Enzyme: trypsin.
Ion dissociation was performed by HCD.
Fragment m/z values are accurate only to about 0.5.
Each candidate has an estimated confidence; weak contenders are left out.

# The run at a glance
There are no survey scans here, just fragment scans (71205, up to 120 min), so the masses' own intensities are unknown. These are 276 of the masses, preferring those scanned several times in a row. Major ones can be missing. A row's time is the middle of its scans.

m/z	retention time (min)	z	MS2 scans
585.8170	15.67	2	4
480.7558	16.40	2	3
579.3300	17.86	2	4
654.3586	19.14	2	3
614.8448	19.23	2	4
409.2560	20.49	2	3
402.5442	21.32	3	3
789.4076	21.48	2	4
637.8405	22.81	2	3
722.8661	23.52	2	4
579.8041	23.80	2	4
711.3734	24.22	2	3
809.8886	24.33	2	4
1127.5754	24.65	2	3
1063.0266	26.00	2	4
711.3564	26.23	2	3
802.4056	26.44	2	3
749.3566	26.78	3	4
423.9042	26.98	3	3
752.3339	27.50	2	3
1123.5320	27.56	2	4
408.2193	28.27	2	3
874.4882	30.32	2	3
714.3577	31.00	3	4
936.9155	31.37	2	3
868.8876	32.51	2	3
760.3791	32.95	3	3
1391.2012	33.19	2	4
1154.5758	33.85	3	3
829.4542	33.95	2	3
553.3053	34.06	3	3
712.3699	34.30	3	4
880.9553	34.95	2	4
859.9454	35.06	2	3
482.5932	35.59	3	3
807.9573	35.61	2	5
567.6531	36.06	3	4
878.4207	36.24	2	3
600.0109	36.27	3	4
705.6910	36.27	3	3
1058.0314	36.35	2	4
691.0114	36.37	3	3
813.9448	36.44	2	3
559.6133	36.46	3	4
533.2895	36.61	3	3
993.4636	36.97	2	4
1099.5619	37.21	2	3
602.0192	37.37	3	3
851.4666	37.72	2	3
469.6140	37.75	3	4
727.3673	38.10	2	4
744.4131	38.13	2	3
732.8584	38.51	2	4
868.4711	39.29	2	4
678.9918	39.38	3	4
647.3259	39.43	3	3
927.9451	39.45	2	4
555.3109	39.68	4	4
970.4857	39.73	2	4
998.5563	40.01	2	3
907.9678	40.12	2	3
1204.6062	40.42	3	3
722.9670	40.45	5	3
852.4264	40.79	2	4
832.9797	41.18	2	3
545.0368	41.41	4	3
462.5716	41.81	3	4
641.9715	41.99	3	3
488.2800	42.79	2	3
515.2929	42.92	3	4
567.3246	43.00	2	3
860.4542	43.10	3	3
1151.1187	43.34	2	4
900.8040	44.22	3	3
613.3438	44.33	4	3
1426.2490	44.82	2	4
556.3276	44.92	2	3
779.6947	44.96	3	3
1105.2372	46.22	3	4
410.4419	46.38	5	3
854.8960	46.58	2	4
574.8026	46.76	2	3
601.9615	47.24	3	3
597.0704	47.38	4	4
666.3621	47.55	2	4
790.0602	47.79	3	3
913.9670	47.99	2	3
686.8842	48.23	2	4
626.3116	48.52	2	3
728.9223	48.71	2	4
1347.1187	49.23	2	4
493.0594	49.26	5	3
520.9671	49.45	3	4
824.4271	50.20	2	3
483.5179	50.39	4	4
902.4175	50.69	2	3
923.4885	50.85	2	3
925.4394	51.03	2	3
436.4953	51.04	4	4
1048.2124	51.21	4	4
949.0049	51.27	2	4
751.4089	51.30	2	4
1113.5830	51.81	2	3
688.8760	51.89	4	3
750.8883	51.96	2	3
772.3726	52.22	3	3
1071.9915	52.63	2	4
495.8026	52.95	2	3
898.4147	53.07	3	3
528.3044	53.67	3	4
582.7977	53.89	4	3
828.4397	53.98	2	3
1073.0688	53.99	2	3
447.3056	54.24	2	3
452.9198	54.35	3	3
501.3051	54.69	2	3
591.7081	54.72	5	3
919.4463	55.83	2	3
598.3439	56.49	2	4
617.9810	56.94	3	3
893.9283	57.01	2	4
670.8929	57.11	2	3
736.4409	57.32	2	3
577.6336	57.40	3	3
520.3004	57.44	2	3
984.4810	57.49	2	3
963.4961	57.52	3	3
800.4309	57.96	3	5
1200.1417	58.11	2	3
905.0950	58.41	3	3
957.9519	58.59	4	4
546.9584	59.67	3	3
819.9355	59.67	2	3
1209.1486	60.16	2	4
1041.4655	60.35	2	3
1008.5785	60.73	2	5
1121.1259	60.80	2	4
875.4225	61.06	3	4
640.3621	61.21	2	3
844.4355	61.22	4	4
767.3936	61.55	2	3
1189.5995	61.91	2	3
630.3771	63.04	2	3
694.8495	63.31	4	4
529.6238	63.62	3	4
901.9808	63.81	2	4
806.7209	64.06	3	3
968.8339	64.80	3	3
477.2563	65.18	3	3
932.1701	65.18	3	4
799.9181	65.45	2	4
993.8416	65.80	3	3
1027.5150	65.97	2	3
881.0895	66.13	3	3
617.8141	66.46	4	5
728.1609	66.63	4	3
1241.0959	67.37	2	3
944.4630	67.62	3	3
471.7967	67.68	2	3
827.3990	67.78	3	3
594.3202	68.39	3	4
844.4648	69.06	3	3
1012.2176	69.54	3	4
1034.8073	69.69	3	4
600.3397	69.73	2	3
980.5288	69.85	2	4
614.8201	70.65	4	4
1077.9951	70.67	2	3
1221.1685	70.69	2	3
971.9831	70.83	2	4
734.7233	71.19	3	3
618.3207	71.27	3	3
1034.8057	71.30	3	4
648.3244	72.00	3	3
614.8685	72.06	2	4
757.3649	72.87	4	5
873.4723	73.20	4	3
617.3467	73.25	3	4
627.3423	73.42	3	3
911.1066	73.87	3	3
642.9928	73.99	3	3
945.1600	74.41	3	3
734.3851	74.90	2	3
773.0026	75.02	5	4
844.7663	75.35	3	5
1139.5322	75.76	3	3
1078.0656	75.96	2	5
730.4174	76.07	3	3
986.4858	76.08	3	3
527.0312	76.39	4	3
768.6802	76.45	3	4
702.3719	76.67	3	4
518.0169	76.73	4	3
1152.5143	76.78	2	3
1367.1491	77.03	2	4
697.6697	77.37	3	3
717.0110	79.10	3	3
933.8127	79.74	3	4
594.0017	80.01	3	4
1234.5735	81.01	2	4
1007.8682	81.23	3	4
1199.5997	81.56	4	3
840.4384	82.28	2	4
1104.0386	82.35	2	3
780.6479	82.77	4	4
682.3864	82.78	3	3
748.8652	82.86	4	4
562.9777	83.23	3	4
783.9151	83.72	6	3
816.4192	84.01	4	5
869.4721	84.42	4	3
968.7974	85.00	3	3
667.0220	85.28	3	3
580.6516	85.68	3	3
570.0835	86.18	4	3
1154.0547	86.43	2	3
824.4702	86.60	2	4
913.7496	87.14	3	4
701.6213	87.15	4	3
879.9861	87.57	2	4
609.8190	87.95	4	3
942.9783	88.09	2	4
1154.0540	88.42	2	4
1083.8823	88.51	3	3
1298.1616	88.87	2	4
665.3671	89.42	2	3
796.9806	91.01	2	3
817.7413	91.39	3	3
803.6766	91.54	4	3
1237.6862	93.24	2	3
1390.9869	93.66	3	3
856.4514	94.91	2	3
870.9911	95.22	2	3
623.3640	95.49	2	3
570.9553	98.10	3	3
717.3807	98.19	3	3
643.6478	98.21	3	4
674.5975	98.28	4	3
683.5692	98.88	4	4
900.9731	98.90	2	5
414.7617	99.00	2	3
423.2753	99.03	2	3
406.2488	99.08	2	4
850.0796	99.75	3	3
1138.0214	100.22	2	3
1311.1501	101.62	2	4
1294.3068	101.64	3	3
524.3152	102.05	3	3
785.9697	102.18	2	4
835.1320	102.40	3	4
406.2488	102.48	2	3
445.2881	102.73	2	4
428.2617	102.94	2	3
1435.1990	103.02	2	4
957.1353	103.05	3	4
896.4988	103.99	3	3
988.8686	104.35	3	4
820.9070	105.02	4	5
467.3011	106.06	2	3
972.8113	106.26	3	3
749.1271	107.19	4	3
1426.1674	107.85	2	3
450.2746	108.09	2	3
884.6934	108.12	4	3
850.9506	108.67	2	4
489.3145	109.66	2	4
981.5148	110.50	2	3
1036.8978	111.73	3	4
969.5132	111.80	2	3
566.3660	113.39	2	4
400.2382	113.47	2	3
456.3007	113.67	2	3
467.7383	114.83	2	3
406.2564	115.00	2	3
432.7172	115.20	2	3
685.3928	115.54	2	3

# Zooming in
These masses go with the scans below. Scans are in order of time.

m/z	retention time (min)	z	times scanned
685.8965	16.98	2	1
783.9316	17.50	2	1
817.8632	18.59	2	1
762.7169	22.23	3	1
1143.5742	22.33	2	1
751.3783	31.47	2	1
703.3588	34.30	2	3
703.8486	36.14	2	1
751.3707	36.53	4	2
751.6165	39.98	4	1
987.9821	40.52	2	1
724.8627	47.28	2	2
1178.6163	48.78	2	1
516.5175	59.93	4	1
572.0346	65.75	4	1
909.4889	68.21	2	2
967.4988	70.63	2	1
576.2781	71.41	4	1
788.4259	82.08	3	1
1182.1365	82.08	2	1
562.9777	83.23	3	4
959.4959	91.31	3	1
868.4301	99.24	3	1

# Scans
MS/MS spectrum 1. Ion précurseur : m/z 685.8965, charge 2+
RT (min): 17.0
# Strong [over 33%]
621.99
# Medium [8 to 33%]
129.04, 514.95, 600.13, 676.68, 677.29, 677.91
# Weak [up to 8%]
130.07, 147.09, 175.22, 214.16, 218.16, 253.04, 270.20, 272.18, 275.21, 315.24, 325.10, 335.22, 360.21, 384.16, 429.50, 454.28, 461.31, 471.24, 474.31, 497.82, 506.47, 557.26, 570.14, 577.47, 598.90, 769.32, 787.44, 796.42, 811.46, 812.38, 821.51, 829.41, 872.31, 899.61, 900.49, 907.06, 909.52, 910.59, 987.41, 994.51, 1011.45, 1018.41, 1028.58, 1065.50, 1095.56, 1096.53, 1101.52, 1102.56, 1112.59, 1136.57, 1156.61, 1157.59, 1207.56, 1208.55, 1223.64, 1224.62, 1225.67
Top hit: LRNSIARAEAAAK
Conf.: 0.99
Identified fragments:
m/z 129.04: y1-H2O
m/z 147.09: y1
m/z 218.16: y2
m/z 253.04: b2-NH3
m/z 270.20: b2
m/z 360.21: y4
m/z 677.29: precursor-H2O++
m/z 811.46: b7
m/z 1101.52: y11
m/z 1102.56: y11 M+1
m/z 1207.56: b12-NH3
m/z 1208.55: b12-NH3 M+1
m/z 1224.62: b12
m/z 1225.67: b12 M+1

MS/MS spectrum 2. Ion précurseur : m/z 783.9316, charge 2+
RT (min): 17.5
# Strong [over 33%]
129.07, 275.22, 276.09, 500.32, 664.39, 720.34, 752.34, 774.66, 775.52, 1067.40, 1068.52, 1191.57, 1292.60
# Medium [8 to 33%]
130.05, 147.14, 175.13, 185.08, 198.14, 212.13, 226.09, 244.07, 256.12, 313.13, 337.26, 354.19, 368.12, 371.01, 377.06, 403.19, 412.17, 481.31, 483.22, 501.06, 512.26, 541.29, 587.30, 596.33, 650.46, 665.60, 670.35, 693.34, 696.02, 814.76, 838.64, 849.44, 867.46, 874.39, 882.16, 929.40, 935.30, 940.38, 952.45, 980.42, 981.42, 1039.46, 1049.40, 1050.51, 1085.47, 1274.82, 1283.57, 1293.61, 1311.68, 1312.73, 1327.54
Top hit: RVPGAPDSSLSPQKK
Conf.: 0.99
Identified fragments:
m/z 129.07: a1
m/z 147.14: y1
m/z 256.12: b2
m/z 275.22: y2
m/z 403.19: y3
m/z 481.31: b5
m/z 483.22: y4-NH3
m/z 500.32: y4
m/z 587.30: y5
m/z 693.34: b7
m/z 774.66: precursor-H2O++
m/z 849.44: b9-H2O
m/z 867.46: b9
m/z 874.39: y8
m/z 952.45: a10
m/z 980.42: b10
m/z 1039.46: a11
m/z 1049.40: b11-H2O
m/z 1067.40: b11
m/z 1068.52: b11 M+1
m/z 1292.60: b13
m/z 1293.61: b13 M+1
m/z 1311.68: y13
m/z 1312.73: y13 M+1

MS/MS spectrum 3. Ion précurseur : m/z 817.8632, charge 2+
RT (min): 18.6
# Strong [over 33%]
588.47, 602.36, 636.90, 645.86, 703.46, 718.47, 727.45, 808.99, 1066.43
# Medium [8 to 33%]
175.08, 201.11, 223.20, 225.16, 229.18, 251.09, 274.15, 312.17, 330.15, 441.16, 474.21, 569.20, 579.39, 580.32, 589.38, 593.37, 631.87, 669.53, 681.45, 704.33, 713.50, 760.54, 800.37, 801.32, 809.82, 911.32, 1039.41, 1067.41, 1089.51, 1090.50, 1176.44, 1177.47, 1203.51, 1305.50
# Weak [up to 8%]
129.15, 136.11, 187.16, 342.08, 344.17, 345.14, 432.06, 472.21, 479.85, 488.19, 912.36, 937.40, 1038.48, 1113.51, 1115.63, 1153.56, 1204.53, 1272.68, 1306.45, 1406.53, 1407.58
Top hit: DLTEHQRGEHSYY
Conf.: 0.99
Identified fragments:
m/z 136.11: imm. Y
m/z 201.11: a2
m/z 229.18: b2
m/z 312.17: b3-H2O
m/z 330.15: b3
m/z 345.14: y2
m/z 432.06: y3
m/z 441.16: b4-H2O
m/z 569.20: y4
m/z 588.47: y9++
m/z 602.36: b10++
m/z 636.90: b11-H2O++
m/z 645.86: b11++
m/z 718.47: b12-H2O++
m/z 727.45: b12++
m/z 760.54: y12++
m/z 808.99: precursor-H2O++
m/z 911.32: y7
m/z 912.36: y7 M+1
m/z 937.40: b8
m/z 1038.48: a9
m/z 1039.41: y8
m/z 1066.43: b9
m/z 1067.41: b9 M+1
m/z 1176.44: y9
m/z 1177.47: y9 M+1
m/z 1203.51: b10
m/z 1204.53: b10 M+1
m/z 1305.50: y10
m/z 1306.45: y10 M+1
m/z 1406.53: y11
m/z 1407.58: y11 M+1

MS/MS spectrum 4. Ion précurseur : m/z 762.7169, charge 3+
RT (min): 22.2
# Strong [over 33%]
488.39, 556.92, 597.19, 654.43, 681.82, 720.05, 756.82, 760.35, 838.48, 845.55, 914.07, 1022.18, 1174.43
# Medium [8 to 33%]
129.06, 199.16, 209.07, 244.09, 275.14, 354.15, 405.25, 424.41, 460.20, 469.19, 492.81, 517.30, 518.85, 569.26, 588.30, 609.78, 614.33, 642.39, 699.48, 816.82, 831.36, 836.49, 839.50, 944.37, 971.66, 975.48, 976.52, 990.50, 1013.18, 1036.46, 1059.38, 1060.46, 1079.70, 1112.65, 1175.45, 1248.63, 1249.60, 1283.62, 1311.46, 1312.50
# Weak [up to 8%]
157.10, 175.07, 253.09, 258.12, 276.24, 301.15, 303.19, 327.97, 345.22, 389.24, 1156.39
Top hit: SGVTDHYALDDHHALHLTRK
Conf.: 0.99
Identified fragments:
m/z 129.06: y1-H2O
m/z 244.09: b3
m/z 303.19: y2
m/z 345.22: b4
m/z 460.20: b5
m/z 488.39: y8++
m/z 517.30: y4
m/z 556.92: y9++
m/z 569.26: a6
m/z 597.19: b6
m/z 609.78: y15+++
m/z 614.33: y10++
m/z 654.43: y5
m/z 681.82: y17+++
m/z 756.82: precursor-H2O+++
m/z 760.35: b14++ or b7
m/z 816.82: b15++
m/z 831.36: b8
m/z 836.49: y14-H2O++
m/z 838.48: y7
m/z 839.50: y7 M+1
m/z 845.55: y14++
m/z 914.07: y15++
m/z 944.37: b9
m/z 971.66: y16++
m/z 975.48: y8
m/z 976.52: y8 M+1
m/z 1013.18: y17-H2O++
m/z 1022.18: y17++
m/z 1059.38: b10
m/z 1060.46: b10 M+1
m/z 1112.65: y9
m/z 1156.39: b11-H2O
m/z 1174.43: b11
m/z 1175.45: b11 M+1
m/z 1311.46: b12
m/z 1312.50: b12 M+1

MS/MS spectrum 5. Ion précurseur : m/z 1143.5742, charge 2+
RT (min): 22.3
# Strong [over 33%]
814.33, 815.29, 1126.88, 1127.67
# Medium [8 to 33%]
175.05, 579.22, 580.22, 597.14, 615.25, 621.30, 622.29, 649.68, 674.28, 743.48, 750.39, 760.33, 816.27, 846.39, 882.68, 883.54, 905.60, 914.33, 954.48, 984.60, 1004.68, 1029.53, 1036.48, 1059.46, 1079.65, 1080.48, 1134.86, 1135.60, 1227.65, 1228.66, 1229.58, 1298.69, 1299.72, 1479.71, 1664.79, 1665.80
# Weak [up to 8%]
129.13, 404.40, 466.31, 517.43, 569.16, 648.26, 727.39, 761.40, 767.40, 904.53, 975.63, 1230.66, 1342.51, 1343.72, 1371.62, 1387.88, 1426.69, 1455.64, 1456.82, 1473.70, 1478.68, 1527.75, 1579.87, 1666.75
The same neutral mass as scan 4, in a different charge state and at about the same time. The peaks in common include scan 4's b6, b10, y4, y8 and y15++.
Top hit: SGVTDHYALDDHHALHLTRK
Conf.: 0.99
Identified fragments:
m/z 129.13: y1-H2O
m/z 404.40: y3
m/z 517.43: y4
m/z 569.16: a6
m/z 579.22: b6-H2O
m/z 580.22: b6-H2O M+1
m/z 597.14: b6
m/z 750.39: y6-NH3
m/z 760.33: b7
m/z 761.40: b7 M+1
m/z 767.40: y6
m/z 914.33: y15++
m/z 975.63: y8
m/z 1059.46: b10
m/z 1134.86: precursor-H2O++
m/z 1227.65: y10
m/z 1342.51: y11
m/z 1455.64: y12
m/z 1456.82: y12 M+1

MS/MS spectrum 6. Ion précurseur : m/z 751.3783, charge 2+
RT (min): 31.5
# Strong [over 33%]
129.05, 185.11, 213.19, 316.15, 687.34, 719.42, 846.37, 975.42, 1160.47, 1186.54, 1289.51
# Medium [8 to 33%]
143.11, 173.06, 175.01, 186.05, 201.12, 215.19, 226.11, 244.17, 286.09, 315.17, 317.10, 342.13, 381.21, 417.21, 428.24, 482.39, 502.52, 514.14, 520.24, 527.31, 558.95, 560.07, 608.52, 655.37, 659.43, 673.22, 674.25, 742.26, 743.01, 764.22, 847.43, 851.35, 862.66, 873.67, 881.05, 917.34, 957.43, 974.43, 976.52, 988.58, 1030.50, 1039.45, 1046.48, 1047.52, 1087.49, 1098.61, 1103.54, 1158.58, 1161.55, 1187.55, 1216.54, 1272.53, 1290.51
Top hit: VLENAEGDRTTPSI
Conf.: 0.99
Identified fragments:
m/z 185.11: a2
m/z 201.12: y2-H2O
m/z 213.19: b2
m/z 316.15: y3
m/z 342.13: b3
m/z 417.21: y4
m/z 428.24: a4
m/z 527.31: b5
m/z 674.25: y6
m/z 742.26: precursor-H2O++
m/z 846.37: y8
m/z 847.43: y8 M+1
m/z 957.43: y9-H2O
m/z 975.42: y9
m/z 976.52: y9 M+1
m/z 1046.48: y10
m/z 1047.52: y10 M+1
m/z 1158.58: a11
m/z 1160.47: y11
m/z 1161.55: y11 M+1
m/z 1186.54: b11
m/z 1187.55: b11 M+1
m/z 1272.53: y12-NH3
m/z 1289.51: y12
m/z 1290.51: y12 M+1

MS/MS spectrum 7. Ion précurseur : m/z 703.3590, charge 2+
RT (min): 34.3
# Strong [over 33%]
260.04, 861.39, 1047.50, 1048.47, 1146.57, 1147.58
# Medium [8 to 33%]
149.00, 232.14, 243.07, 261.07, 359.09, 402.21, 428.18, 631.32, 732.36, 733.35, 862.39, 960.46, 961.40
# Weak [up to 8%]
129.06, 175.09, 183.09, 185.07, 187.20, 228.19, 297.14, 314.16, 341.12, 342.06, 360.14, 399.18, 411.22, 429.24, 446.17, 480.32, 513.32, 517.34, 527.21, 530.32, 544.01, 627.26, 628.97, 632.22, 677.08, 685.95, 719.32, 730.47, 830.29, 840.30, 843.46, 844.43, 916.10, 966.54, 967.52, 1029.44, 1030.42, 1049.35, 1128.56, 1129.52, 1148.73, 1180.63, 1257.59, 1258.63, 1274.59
Top hit: MQVSVETTQGLGR
Conf.: 0.99
Identified fragments:
m/z 175.09: y1
m/z 232.14: y2
m/z 243.07: b2-NH3
m/z 260.04: b2
m/z 341.12: b3-H2O
m/z 359.09: b3
m/z 360.14: b3 M+1
m/z 402.21: y4
m/z 428.18: b4-H2O
m/z 446.17: b4
m/z 513.32: y5-NH3
m/z 527.21: b5-H2O
m/z 530.32: y5
m/z 631.32: y6
m/z 632.22: y6 M+1
m/z 732.36: y7
m/z 733.35: y7 M+1
m/z 843.46: y8-H2O
m/z 861.39: y8
m/z 862.39: y8 M+1
m/z 960.46: y9
m/z 961.40: y9 M+1
m/z 1029.44: y10-H2O
m/z 1047.50: y10
m/z 1048.47: y10 M+1
m/z 1128.56: y11-H2O
m/z 1146.57: y11
m/z 1147.58: y11 M+1
m/z 1257.59: y12-NH3
m/z 1258.63: y12-NH3 M+1
m/z 1274.59: y12

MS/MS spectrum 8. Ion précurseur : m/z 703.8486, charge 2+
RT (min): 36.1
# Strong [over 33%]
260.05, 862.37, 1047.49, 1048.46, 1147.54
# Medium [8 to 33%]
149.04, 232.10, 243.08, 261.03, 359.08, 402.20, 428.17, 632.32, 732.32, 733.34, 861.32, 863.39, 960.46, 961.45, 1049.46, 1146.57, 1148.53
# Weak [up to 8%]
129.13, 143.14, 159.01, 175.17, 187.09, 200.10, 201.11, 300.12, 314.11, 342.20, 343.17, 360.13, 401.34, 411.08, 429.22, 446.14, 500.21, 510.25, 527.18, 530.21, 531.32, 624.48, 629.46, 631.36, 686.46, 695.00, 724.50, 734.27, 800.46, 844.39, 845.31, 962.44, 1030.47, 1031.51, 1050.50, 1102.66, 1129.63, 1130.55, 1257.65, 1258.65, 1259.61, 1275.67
Relative to scan 7, this peptide measures about 0.98 Da heavier. The peaks in common include scan 7's b2, b3, b4, y1 and y4.
Top hit: MQVSVETTQ[Deamidated]GLGR
Conf.: 0.95
Identified fragments:
m/z 175.17: y1
m/z 232.10: y2 or a2
m/z 243.08: b2-NH3
m/z 260.05: b2
m/z 342.20: b3-NH3
m/z 359.08: b3
m/z 360.13: b3 M+1
m/z 402.20: y4
m/z 428.17: b4-H2O
m/z 446.14: b4
m/z 527.18: b5-H2O
m/z 632.32: y6
m/z 695.00: precursor-H2O++
m/z 733.34: y7
m/z 734.27: y7 M+1
m/z 844.39: y8-H2O
m/z 862.37: y8
m/z 863.39: y8 M+1
m/z 961.45: y9
m/z 962.44: y9 M+1
m/z 1030.47: y10-H2O
m/z 1048.46: y10
m/z 1049.46: y10 M+1
m/z 1129.63: y11-H2O
m/z 1147.54: y11
m/z 1148.53: y11 M+1
m/z 1257.65: y12-H2O
m/z 1258.65: y12-NH3
m/z 1259.61: y12-NH3 M+1
m/z 1275.67: y12

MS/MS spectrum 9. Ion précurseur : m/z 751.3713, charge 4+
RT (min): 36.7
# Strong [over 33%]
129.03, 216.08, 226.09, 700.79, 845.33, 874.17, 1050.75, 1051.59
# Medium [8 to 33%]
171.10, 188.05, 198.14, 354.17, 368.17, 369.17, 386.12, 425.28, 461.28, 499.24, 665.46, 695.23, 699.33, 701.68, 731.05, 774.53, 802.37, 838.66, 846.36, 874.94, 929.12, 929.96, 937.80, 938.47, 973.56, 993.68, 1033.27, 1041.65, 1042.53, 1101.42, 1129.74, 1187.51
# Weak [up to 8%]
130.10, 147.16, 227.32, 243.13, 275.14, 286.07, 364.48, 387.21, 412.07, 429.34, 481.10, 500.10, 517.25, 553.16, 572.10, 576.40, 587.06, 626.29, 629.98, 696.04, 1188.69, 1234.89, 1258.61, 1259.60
Top hit: NTSTINNGTPQQAQSMAATIKPGDDWKK
Conf.: 0.99
Identified fragments:
m/z 129.03: y1-H2O
m/z 147.16: y1
m/z 188.05: a2
m/z 198.14: b2-H2O
m/z 216.08: b2
m/z 286.07: b3-NH3
m/z 386.12: b4-H2O
m/z 461.28: y3
m/z 499.24: b5-H2O
m/z 500.10: b5-H2O M+1
m/z 517.25: b5
m/z 576.40: y4
m/z 629.98: y11++
m/z 665.46: y12++
m/z 700.79: y19+++
m/z 731.05: y13++
m/z 774.53: y14++
m/z 802.37: b8
m/z 838.66: y15++
m/z 845.33: y7
m/z 846.36: y7 M+1
m/z 874.17: y16++
m/z 929.12: y17-H2O++
m/z 938.47: y17++
m/z 973.56: y8
m/z 1041.65: y19-H2O++
m/z 1050.75: y19++
m/z 1101.42: y20++
m/z 1129.74: y21++
m/z 1187.51: y10
m/z 1188.69: y10 M+1
m/z 1258.61: y11
m/z 1259.60: y11 M+1

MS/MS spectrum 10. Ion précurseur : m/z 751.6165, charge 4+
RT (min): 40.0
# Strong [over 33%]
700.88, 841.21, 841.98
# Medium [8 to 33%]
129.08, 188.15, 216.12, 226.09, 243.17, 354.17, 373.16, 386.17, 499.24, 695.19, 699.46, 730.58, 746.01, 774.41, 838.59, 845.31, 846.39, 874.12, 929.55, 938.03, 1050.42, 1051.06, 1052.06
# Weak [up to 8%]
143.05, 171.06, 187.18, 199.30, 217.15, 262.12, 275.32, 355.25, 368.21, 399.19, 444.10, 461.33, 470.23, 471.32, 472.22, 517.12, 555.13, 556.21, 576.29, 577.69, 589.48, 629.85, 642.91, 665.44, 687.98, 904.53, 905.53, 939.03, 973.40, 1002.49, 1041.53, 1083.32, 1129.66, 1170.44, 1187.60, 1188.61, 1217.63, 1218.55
Relative to scan 9, the neutral mass is about 0.98 Da heavier. Shared peaks include scan 9's y8, y10, y14++, y15++, y16++, y17++, y19++ and y19+++.
Top hit: NTSTINN[Deamidated]GTPQQAQSMAATIKPGDDWKK
Conf.: 0.60
Lower-ranked matches: NTSTINNGTPQ[Deamidated]QAQSMAATIKPGDDWKK (prob. 0.20); NTSTINNGTPQQ[Deamidated]AQSMAATIKPGDDWKK (prob. 0.05); NTSTIN[Deamidated]NGTPQQAQSMAATIKPGDDWKK (prob. 0.05)
Localization is not certain.
Identified fragments, assuming the first:
m/z 129.08: y1-H2O
m/z 188.15: a2
m/z 216.12: b2
m/z 275.32: y2
m/z 386.17: b4-H2O
m/z 461.33: y3
m/z 499.24: b5-H2O
m/z 517.12: b5
m/z 576.29: y4
m/z 700.88: y19+++
m/z 746.01: b7
m/z 774.41: y14++
m/z 838.59: y15++
m/z 845.31: y7
m/z 846.39: y7 M+1
m/z 874.12: y16++
m/z 938.03: y17++
m/z 973.40: y8
m/z 1050.42: y19++
m/z 1187.60: y10
m/z 1188.61: y10 M+1

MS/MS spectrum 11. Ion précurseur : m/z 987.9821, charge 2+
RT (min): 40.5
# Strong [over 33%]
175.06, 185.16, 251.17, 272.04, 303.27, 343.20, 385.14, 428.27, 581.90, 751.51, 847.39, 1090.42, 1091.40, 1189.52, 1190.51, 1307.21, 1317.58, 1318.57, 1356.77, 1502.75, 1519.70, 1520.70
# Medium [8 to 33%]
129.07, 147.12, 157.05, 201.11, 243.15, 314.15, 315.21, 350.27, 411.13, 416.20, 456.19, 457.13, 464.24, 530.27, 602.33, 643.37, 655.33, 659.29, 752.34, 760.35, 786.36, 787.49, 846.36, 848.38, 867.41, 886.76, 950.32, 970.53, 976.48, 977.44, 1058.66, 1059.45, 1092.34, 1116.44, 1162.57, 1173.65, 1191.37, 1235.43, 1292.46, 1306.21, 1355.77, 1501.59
Top hit: unidentified

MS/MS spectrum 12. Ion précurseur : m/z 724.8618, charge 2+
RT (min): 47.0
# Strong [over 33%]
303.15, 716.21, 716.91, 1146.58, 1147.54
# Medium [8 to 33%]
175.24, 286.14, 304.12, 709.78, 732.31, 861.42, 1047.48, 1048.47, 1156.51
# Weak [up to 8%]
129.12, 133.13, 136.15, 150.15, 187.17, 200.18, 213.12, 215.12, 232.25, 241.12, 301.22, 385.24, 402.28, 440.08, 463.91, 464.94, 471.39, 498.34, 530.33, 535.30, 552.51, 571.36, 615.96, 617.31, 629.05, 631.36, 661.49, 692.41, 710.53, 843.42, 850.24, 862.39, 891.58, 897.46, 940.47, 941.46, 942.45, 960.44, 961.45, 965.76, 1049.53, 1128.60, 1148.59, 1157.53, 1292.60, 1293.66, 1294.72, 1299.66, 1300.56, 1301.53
Against scan 7, the neutral mass is about 43.01 Da heavier. Shared peaks include scan 7's y2, y5, y6, y7, y8, y9 and y11. Shifted by that mass: that scan's b2 to 303.15.
Top hit: [Carbamyl]-MQVSVETTQGLGR
Conf.: 0.50
Lower-ranked matches: none of these (prob. 0.50)
Identified fragments:
m/z 175.24: y1 or b1
m/z 215.12: y2-NH3
m/z 232.25: y2
m/z 286.14: b2-NH3
m/z 303.15: b2
m/z 530.33: y5
m/z 571.36: b5-NH3
m/z 631.36: y6
m/z 716.21: precursor-H2O++
m/z 732.31: y7
m/z 843.42: y8-H2O
m/z 861.42: y8
m/z 862.39: y8 M+1
m/z 960.44: y9
m/z 961.45: y9 M+1
m/z 1047.48: b9 or y10
m/z 1128.60: y11-H2O
m/z 1146.58: y11
m/z 1147.54: y11 M+1

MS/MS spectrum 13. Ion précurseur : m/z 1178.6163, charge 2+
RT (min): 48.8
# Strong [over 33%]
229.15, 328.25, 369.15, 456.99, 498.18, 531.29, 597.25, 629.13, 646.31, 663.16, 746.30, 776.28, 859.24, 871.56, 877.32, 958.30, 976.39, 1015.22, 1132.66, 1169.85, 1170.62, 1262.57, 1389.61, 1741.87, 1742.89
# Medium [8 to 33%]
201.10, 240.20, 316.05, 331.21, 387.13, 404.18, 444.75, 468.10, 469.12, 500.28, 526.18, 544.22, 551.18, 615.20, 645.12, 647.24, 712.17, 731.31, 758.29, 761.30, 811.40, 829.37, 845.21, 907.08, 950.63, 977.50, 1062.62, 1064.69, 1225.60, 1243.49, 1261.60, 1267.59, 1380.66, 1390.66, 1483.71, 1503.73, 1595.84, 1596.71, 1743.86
Top hit: DLVESAPAALKEGVSKDDAEALK
Conf.: 0.99
Identified fragments:
m/z 201.10: a2
m/z 229.15: b2
m/z 328.25: b3
m/z 331.21: y3
m/z 456.99: b4
m/z 526.18: b5-H2O
m/z 531.29: y5
m/z 544.22: b5
m/z 597.25: b6-H2O
m/z 615.20: b6
m/z 646.31: y6
m/z 647.24: y6 M+1
m/z 712.17: b7
m/z 761.30: y7
m/z 871.56: y17++
m/z 907.08: y18++
m/z 950.63: y19++
m/z 976.39: y9
m/z 977.50: y9 M+1
m/z 1015.22: y20++
m/z 1064.69: y21++
m/z 1132.66: y11
m/z 1169.85: precursor-H2O++
m/z 1243.49: y12-H2O
m/z 1261.60: y12
m/z 1380.66: b14
m/z 1389.61: y13
m/z 1390.66: y13 M+1
m/z 1595.84: b16
m/z 1596.71: b16 M+1
m/z 1741.87: y17
m/z 1742.89: y17 M+1

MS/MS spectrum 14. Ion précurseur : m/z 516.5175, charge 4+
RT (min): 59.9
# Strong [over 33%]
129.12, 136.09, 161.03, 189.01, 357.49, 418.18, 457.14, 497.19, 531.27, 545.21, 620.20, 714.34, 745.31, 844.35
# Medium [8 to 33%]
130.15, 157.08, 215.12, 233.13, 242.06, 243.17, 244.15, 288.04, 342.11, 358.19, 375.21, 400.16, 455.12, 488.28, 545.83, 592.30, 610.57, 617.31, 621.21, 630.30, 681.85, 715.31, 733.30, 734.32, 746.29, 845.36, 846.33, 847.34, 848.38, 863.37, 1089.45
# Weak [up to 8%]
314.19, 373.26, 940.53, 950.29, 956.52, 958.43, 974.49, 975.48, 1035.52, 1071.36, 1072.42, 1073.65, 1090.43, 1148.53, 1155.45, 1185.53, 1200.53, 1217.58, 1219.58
Top hit: RGADGYLLKDMEPEDLLK
Conf.: 0.99
Identified fragments:
m/z 129.12: a1 or y1-H2O
m/z 136.09: imm. Y
m/z 242.06: y2-H2O
m/z 373.26: y3
m/z 400.16: b4
m/z 457.14: b5
m/z 488.28: y4
m/z 545.21: y9++ or b10++
m/z 592.30: a6
m/z 617.31: y5
m/z 620.20: b6
m/z 621.21: b6 M+1
m/z 714.34: y6
m/z 733.30: b7
m/z 734.32: b7 M+1
m/z 846.33: b8 or b15++
m/z 1089.45: y9 or b10
m/z 1217.58: y10

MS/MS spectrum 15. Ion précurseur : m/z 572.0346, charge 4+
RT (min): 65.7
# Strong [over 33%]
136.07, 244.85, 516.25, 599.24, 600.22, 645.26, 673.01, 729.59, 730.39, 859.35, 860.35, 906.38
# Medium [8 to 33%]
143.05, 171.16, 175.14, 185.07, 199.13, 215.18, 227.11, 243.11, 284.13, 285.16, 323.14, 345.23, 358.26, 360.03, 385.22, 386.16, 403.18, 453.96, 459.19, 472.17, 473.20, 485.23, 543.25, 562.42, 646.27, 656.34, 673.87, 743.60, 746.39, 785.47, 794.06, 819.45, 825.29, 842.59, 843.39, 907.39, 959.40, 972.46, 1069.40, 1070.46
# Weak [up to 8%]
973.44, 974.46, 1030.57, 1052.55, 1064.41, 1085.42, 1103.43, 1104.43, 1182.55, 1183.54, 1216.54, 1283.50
Top hit: [Acetyl]-MKTIEVDDELYSYIASHTK
Conf.: 0.90
Identified fragments:
m/z 136.07: imm. Y
m/z 284.13: b2-H2O
m/z 323.14: b5++
m/z 385.22: y3
m/z 386.16: b3-NH3
m/z 403.18: b3
m/z 453.96: y8++
m/z 472.17: y4
m/z 516.25: b4
m/z 543.25: y5
m/z 645.26: b5
m/z 646.27: b5 M+1
m/z 656.34: y6
m/z 819.45: y7
m/z 859.35: b7
m/z 906.38: y8
m/z 1052.55: y9-NH3
m/z 1069.40: y9
m/z 1070.46: y9 M+1
m/z 1085.42: b9-H2O
m/z 1103.43: b9
m/z 1104.43: b9 M+1
m/z 1182.55: y10
m/z 1183.54: y10 M+1
m/z 1216.54: b10

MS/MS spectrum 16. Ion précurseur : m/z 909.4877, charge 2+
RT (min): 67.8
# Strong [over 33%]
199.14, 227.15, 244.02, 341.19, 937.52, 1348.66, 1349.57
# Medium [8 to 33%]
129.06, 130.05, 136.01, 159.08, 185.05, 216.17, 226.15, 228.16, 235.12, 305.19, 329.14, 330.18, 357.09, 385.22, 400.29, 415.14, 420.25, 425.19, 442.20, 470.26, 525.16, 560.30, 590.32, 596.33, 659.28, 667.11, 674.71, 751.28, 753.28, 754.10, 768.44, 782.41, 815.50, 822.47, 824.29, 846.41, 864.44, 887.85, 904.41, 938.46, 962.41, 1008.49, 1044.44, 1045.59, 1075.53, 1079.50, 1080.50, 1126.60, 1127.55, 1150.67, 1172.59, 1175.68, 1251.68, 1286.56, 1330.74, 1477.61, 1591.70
Top hit: IINEPTAAALAYGLDKGT
Conf.: 0.99
Identified fragments:
m/z 136.01: imm. Y
m/z 159.08: y2-H2O
m/z 199.14: a2
m/z 227.15: b2
m/z 305.19: y3
m/z 341.19: b3
m/z 420.25: y4
m/z 442.20: a4
m/z 470.26: b4
m/z 590.32: y6
m/z 753.28: y7
m/z 754.10: y7 M+1
m/z 782.41: a8
m/z 824.29: y8
m/z 864.44: b9-NH3
m/z 937.52: y9
m/z 938.46: y9 M+1
m/z 1008.49: y10
m/z 1079.50: y11
m/z 1080.50: y11 M+1
m/z 1150.67: y12
m/z 1251.68: y13
m/z 1348.66: y14
m/z 1349.57: y14 M+1
m/z 1477.61: y15
m/z 1591.70: y16

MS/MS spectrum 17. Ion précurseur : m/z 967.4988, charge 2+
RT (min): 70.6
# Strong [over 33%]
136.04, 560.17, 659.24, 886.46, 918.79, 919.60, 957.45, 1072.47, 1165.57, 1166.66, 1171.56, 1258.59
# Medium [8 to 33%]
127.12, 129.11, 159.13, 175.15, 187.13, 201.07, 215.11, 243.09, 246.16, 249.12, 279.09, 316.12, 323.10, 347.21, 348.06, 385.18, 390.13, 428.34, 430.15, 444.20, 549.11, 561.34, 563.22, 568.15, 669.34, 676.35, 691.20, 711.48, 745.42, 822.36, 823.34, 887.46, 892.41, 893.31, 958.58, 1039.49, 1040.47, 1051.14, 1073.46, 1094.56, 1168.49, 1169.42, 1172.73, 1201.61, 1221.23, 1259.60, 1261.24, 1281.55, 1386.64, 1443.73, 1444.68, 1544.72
Top hit: LEFTGQSVDAPLLSETAR
Conf.: 0.99
Identified fragments:
m/z 175.15: y1
m/z 215.11: a2
m/z 243.09: b2
m/z 246.16: y2
m/z 347.21: y3
m/z 390.13: b3
m/z 563.22: y5
m/z 659.24: b6-NH3 or y6-NH3
m/z 676.35: y6 or b6
m/z 745.42: b7-H2O
m/z 886.46: y8
m/z 887.46: y8 M+1
m/z 957.45: y9
m/z 1072.47: y10
m/z 1073.46: y10 M+1
m/z 1171.56: y11
m/z 1172.73: y11 M+1
m/z 1258.59: y12
m/z 1259.60: y12 M+1
m/z 1386.64: y13
m/z 1443.73: y14
m/z 1444.68: y14 M+1
m/z 1544.72: y15

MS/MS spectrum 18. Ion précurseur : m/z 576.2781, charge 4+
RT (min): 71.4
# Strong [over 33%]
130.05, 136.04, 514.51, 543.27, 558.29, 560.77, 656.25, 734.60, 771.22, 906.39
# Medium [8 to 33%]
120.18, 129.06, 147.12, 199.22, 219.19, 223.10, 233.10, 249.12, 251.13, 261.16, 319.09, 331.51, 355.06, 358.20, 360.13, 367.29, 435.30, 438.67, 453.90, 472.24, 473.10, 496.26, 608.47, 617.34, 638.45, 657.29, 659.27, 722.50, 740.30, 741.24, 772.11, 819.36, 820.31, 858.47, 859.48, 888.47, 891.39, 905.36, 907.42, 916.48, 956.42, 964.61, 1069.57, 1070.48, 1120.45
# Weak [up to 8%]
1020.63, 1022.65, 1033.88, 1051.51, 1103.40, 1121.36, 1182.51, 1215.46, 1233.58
Top hit: [Carbamyl]-M[Oxidation]KTIEVDDELYSYIASHTK
Conf.: 0.40
Lower-ranked matches: M[Oxidation]K[Carbamyl]TIEVDDELYSYIASHTK (prob. 0.35); none of these (prob. 0.25)
Localization is not certain.
Identified fragments, assuming the first:
m/z 129.06: y1-H2O
m/z 130.05: y1-NH3
m/z 136.04: imm. Y
m/z 147.12: y1
m/z 319.09: b2
m/z 367.29: y3-H2O
m/z 438.67: b7++
m/z 453.90: y8++
m/z 472.24: y4
m/z 496.26: b8++
m/z 514.51: y13+++
m/z 543.27: y5
m/z 560.77: b9++
m/z 608.47: b10-H2O++
m/z 617.34: b10++
m/z 656.25: y11++ or y6
m/z 771.22: y13++
m/z 819.36: y7
m/z 820.31: y7 M+1
m/z 858.47: b7-H2O
m/z 888.47: y8-H2O
m/z 906.39: y8
m/z 907.42: y8 M+1
m/z 1051.51: y9-H2O
m/z 1069.57: y9
m/z 1070.48: y9 M+1
m/z 1103.40: b9-NH3
m/z 1120.45: b9
m/z 1121.36: b9 M+1
m/z 1182.51: y10
m/z 1215.46: b10-H2O
m/z 1233.58: b10

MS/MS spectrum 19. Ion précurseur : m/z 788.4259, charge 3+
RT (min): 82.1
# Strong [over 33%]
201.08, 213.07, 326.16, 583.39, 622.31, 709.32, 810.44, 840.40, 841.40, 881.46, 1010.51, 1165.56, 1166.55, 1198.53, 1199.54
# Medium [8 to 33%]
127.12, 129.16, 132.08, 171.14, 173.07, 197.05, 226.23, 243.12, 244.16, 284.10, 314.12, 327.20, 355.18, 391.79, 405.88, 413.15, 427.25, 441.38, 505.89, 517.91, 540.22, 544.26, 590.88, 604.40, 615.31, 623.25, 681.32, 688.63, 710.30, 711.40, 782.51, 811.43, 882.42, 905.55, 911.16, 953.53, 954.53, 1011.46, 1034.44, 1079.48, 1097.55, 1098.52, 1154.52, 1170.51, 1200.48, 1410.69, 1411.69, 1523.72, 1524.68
Top hit: AELLRQVAESTPDIPKAPWEI
Conf.: 0.99
Identified fragments:
m/z 132.08: y1
m/z 173.07: a2
m/z 201.08: b2
m/z 243.12: y2-H2O
m/z 314.12: b3
m/z 405.88: b7++
m/z 427.25: b4
m/z 441.38: b8++
m/z 505.89: b9++
m/z 540.22: b10-H2O++
m/z 544.26: y4
m/z 583.39: y10++ or b5
m/z 590.88: b11-H2O++
m/z 615.31: y5
m/z 711.40: b6
m/z 810.44: b7
m/z 811.43: b7 M+1
m/z 840.40: y7
m/z 841.40: y7 M+1
m/z 881.46: b8
m/z 882.42: b8 M+1
m/z 953.53: y8
m/z 954.53: y8 M+1
m/z 1010.51: b9
m/z 1011.46: b9 M+1
m/z 1097.55: b10
m/z 1098.52: b10 M+1
m/z 1165.56: y10
m/z 1166.55: y10 M+1
m/z 1198.53: b11
m/z 1199.54: b11 M+1
m/z 1410.69: b13
m/z 1411.69: b13 M+1
m/z 1523.72: b14
m/z 1524.68: b14 M+1

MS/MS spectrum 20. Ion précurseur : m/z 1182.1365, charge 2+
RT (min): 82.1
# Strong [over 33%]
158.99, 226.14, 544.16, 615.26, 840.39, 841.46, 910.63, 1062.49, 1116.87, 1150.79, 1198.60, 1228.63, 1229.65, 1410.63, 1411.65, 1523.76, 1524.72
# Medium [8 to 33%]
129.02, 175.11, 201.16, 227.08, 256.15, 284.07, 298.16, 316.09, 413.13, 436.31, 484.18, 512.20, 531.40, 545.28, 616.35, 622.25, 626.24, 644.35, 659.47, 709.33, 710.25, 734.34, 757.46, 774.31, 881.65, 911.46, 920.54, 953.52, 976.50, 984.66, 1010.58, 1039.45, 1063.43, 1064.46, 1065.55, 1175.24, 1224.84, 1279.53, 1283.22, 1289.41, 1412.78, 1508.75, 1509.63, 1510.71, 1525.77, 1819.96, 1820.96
The same neutral mass as scan 19, in a different charge state and at about the same time. Recurring here: scan 19's b9, b11, b13, b14, y4, y5, y7 and y8.
Top hit: AELLRQVAESTPDIPKAPWEI
Conf.: 0.90
Identified fragments:
m/z 158.99: imm. W
m/z 201.16: b2
m/z 544.16: y4
m/z 545.28: y4 M+1
m/z 615.26: y5
m/z 840.39: y7
m/z 841.46: y7 M+1
m/z 910.63: b17++
m/z 953.52: y8
m/z 1010.58: b9
m/z 1116.87: b20++
m/z 1198.60: b11
m/z 1410.63: b13
m/z 1411.65: b13 M+1
m/z 1523.76: b14
m/z 1524.72: b14 M+1
m/z 1819.96: b17
m/z 1820.96: b17 M+1

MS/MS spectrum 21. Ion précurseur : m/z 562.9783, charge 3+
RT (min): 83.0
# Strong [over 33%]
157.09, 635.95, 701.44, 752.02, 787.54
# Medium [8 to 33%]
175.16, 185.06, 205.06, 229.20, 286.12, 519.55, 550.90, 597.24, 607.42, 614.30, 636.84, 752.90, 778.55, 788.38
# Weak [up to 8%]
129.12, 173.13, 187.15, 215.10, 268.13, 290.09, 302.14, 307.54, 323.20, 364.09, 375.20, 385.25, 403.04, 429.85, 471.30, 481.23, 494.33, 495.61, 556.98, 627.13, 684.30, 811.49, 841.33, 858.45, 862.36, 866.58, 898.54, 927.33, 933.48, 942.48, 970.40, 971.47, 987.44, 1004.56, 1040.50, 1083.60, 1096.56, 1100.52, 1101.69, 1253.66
Top hit: LATMGLIEMIPWRGV
Conf.: 0.90
Identified fragments:
m/z 157.09: a2 or y2-H2O
m/z 175.16: y2
m/z 185.06: b2
m/z 268.13: b3-H2O
m/z 286.12: b3
m/z 307.54: y5++
m/z 364.09: y6++
m/z 429.85: y7++
m/z 494.33: y8++
m/z 550.90: y9++
m/z 556.98: precursor-H2O+++
m/z 597.24: y5-NH3
m/z 607.42: y10++
m/z 614.30: y5
m/z 635.95: y11++
m/z 701.44: y12++
m/z 752.02: y13++
m/z 778.55: y14-H2O++
m/z 787.54: y14++
m/z 858.45: y7
m/z 970.40: y8-NH3
m/z 971.47: y8-NH3 M+1
m/z 987.44: y8
m/z 1083.60: y9-NH3
m/z 1100.52: y9

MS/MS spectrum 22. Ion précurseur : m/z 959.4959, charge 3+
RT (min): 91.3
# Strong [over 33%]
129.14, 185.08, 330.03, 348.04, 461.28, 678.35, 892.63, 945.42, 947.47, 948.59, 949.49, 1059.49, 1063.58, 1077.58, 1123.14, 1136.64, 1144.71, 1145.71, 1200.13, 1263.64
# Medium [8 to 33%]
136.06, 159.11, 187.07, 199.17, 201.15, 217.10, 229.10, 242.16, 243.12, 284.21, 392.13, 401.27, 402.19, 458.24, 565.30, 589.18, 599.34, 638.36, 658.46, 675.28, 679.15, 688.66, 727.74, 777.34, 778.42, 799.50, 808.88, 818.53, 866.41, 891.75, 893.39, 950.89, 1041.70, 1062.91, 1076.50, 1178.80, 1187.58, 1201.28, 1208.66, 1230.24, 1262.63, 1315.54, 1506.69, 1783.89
Top hit: MSELQYGK[Carbamyl]IPELEKQLEAATQLEGK
Conf.: 0.40
Lower-ranked matches: none of these (prob. 0.60)
Identified fragments:
m/z 129.14: y1-H2O
m/z 136.06: imm. Y
m/z 187.07: y2-NH3
m/z 201.15: b2-H2O
m/z 330.03: b3-H2O
m/z 348.04: b3
m/z 461.28: b4
m/z 589.18: b5
m/z 658.46: y12++
m/z 675.28: y6
m/z 799.50: y8-H2O
m/z 892.63: y16++
m/z 1059.49: y10
m/z 1062.91: y19++
m/z 1076.50: b9-NH3
m/z 1144.71: y20++
m/z 1187.58: y11
m/z 1208.66: y21++
m/z 1263.64: b22-H2O++
m/z 1315.54: y12
m/z 1783.89: y16

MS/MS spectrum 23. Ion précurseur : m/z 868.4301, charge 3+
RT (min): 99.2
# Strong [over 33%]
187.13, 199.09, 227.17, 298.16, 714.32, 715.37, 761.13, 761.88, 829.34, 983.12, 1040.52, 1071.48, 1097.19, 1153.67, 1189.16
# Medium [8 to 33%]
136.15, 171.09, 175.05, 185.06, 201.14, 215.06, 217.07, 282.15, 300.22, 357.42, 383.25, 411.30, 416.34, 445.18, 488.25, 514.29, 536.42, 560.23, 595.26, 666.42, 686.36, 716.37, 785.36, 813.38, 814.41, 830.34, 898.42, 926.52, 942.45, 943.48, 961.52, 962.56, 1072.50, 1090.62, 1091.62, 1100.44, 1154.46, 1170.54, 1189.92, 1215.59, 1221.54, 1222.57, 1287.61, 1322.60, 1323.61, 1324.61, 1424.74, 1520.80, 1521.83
Top hit: ILALIDGMVD[Dehydrated]HASDDELFASGYLR
Conf.: 0.30
Lower-ranked matches: ILALIDGMVDHASD[Dehydrated]DELFASGYLR (prob. 0.25); ILALIDGMVDHAS[Dehydrated]DDELFASGYLR (prob. 0.10); ILALID[Dehydrated]GMVDHASDDELFASGYLR (prob. 0.10); none of these (prob. 0.25)
Localization is not certain.
Identified fragments, assuming the first:
m/z 136.15: imm. Y
m/z 175.05: y1
m/z 199.09: a2
m/z 227.17: b2
m/z 298.16: b3
m/z 383.25: a4
m/z 411.30: b4
m/z 560.23: y15+++
m/z 595.26: y5
m/z 666.42: y6
m/z 813.38: y7
m/z 926.52: y8 or b9
m/z 983.12: y18++
m/z 1040.52: y19++
m/z 1097.19: y20++
m/z 1153.67: y21++
m/z 1170.54: y10
m/z 1189.16: y22++
m/z 1215.59: b23++

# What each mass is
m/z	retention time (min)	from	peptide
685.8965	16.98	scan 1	LRNSIARAEAAAK
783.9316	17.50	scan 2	RVPGAPDSSLSPQKK
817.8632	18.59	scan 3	DLTEHQRGEHSYY
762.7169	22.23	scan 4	SGVTDHYALDDHHALHLTRK
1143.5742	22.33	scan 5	SGVTDHYALDDHHALHLTRK
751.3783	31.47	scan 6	VLENAEGDRTTPSI
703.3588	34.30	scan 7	MQVSVETTQGLGR
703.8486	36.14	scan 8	MQVSVETTQ[Deamidated]GLGR
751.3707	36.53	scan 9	NTSTINNGTPQQAQSMAATIKPGDDWKK
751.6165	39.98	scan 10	NTSTINN[Deamidated]GTPQQAQSMAATIKPGDDWKK (site uncertain)
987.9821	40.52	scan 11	unknown
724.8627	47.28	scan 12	[Carbamyl]-MQVSVETTQGLGR (uncertain)
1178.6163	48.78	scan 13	DLVESAPAALKEGVSKDDAEALK
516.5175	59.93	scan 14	RGADGYLLKDMEPEDLLK
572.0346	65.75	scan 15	[Acetyl]-MKTIEVDDELYSYIASHTK
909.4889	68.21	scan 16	IINEPTAAALAYGLDKGT
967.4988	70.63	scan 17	LEFTGQSVDAPLLSETAR
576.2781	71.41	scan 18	[Carbamyl]-M[Oxidation]KTIEVDDELYSYIASHTK (only a guess)
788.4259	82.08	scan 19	AELLRQVAESTPDIPKAPWEI
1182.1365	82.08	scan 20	AELLRQVAESTPDIPKAPWEI
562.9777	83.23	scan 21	LATMGLIEMIPWRGV
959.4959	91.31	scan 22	MSELQYGK[Carbamyl]IPELEKQLEAATQLEGK (only a guess)
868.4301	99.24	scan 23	ILALIDGMVD[Dehydrated]HASDDELFASGYLR (only a guess)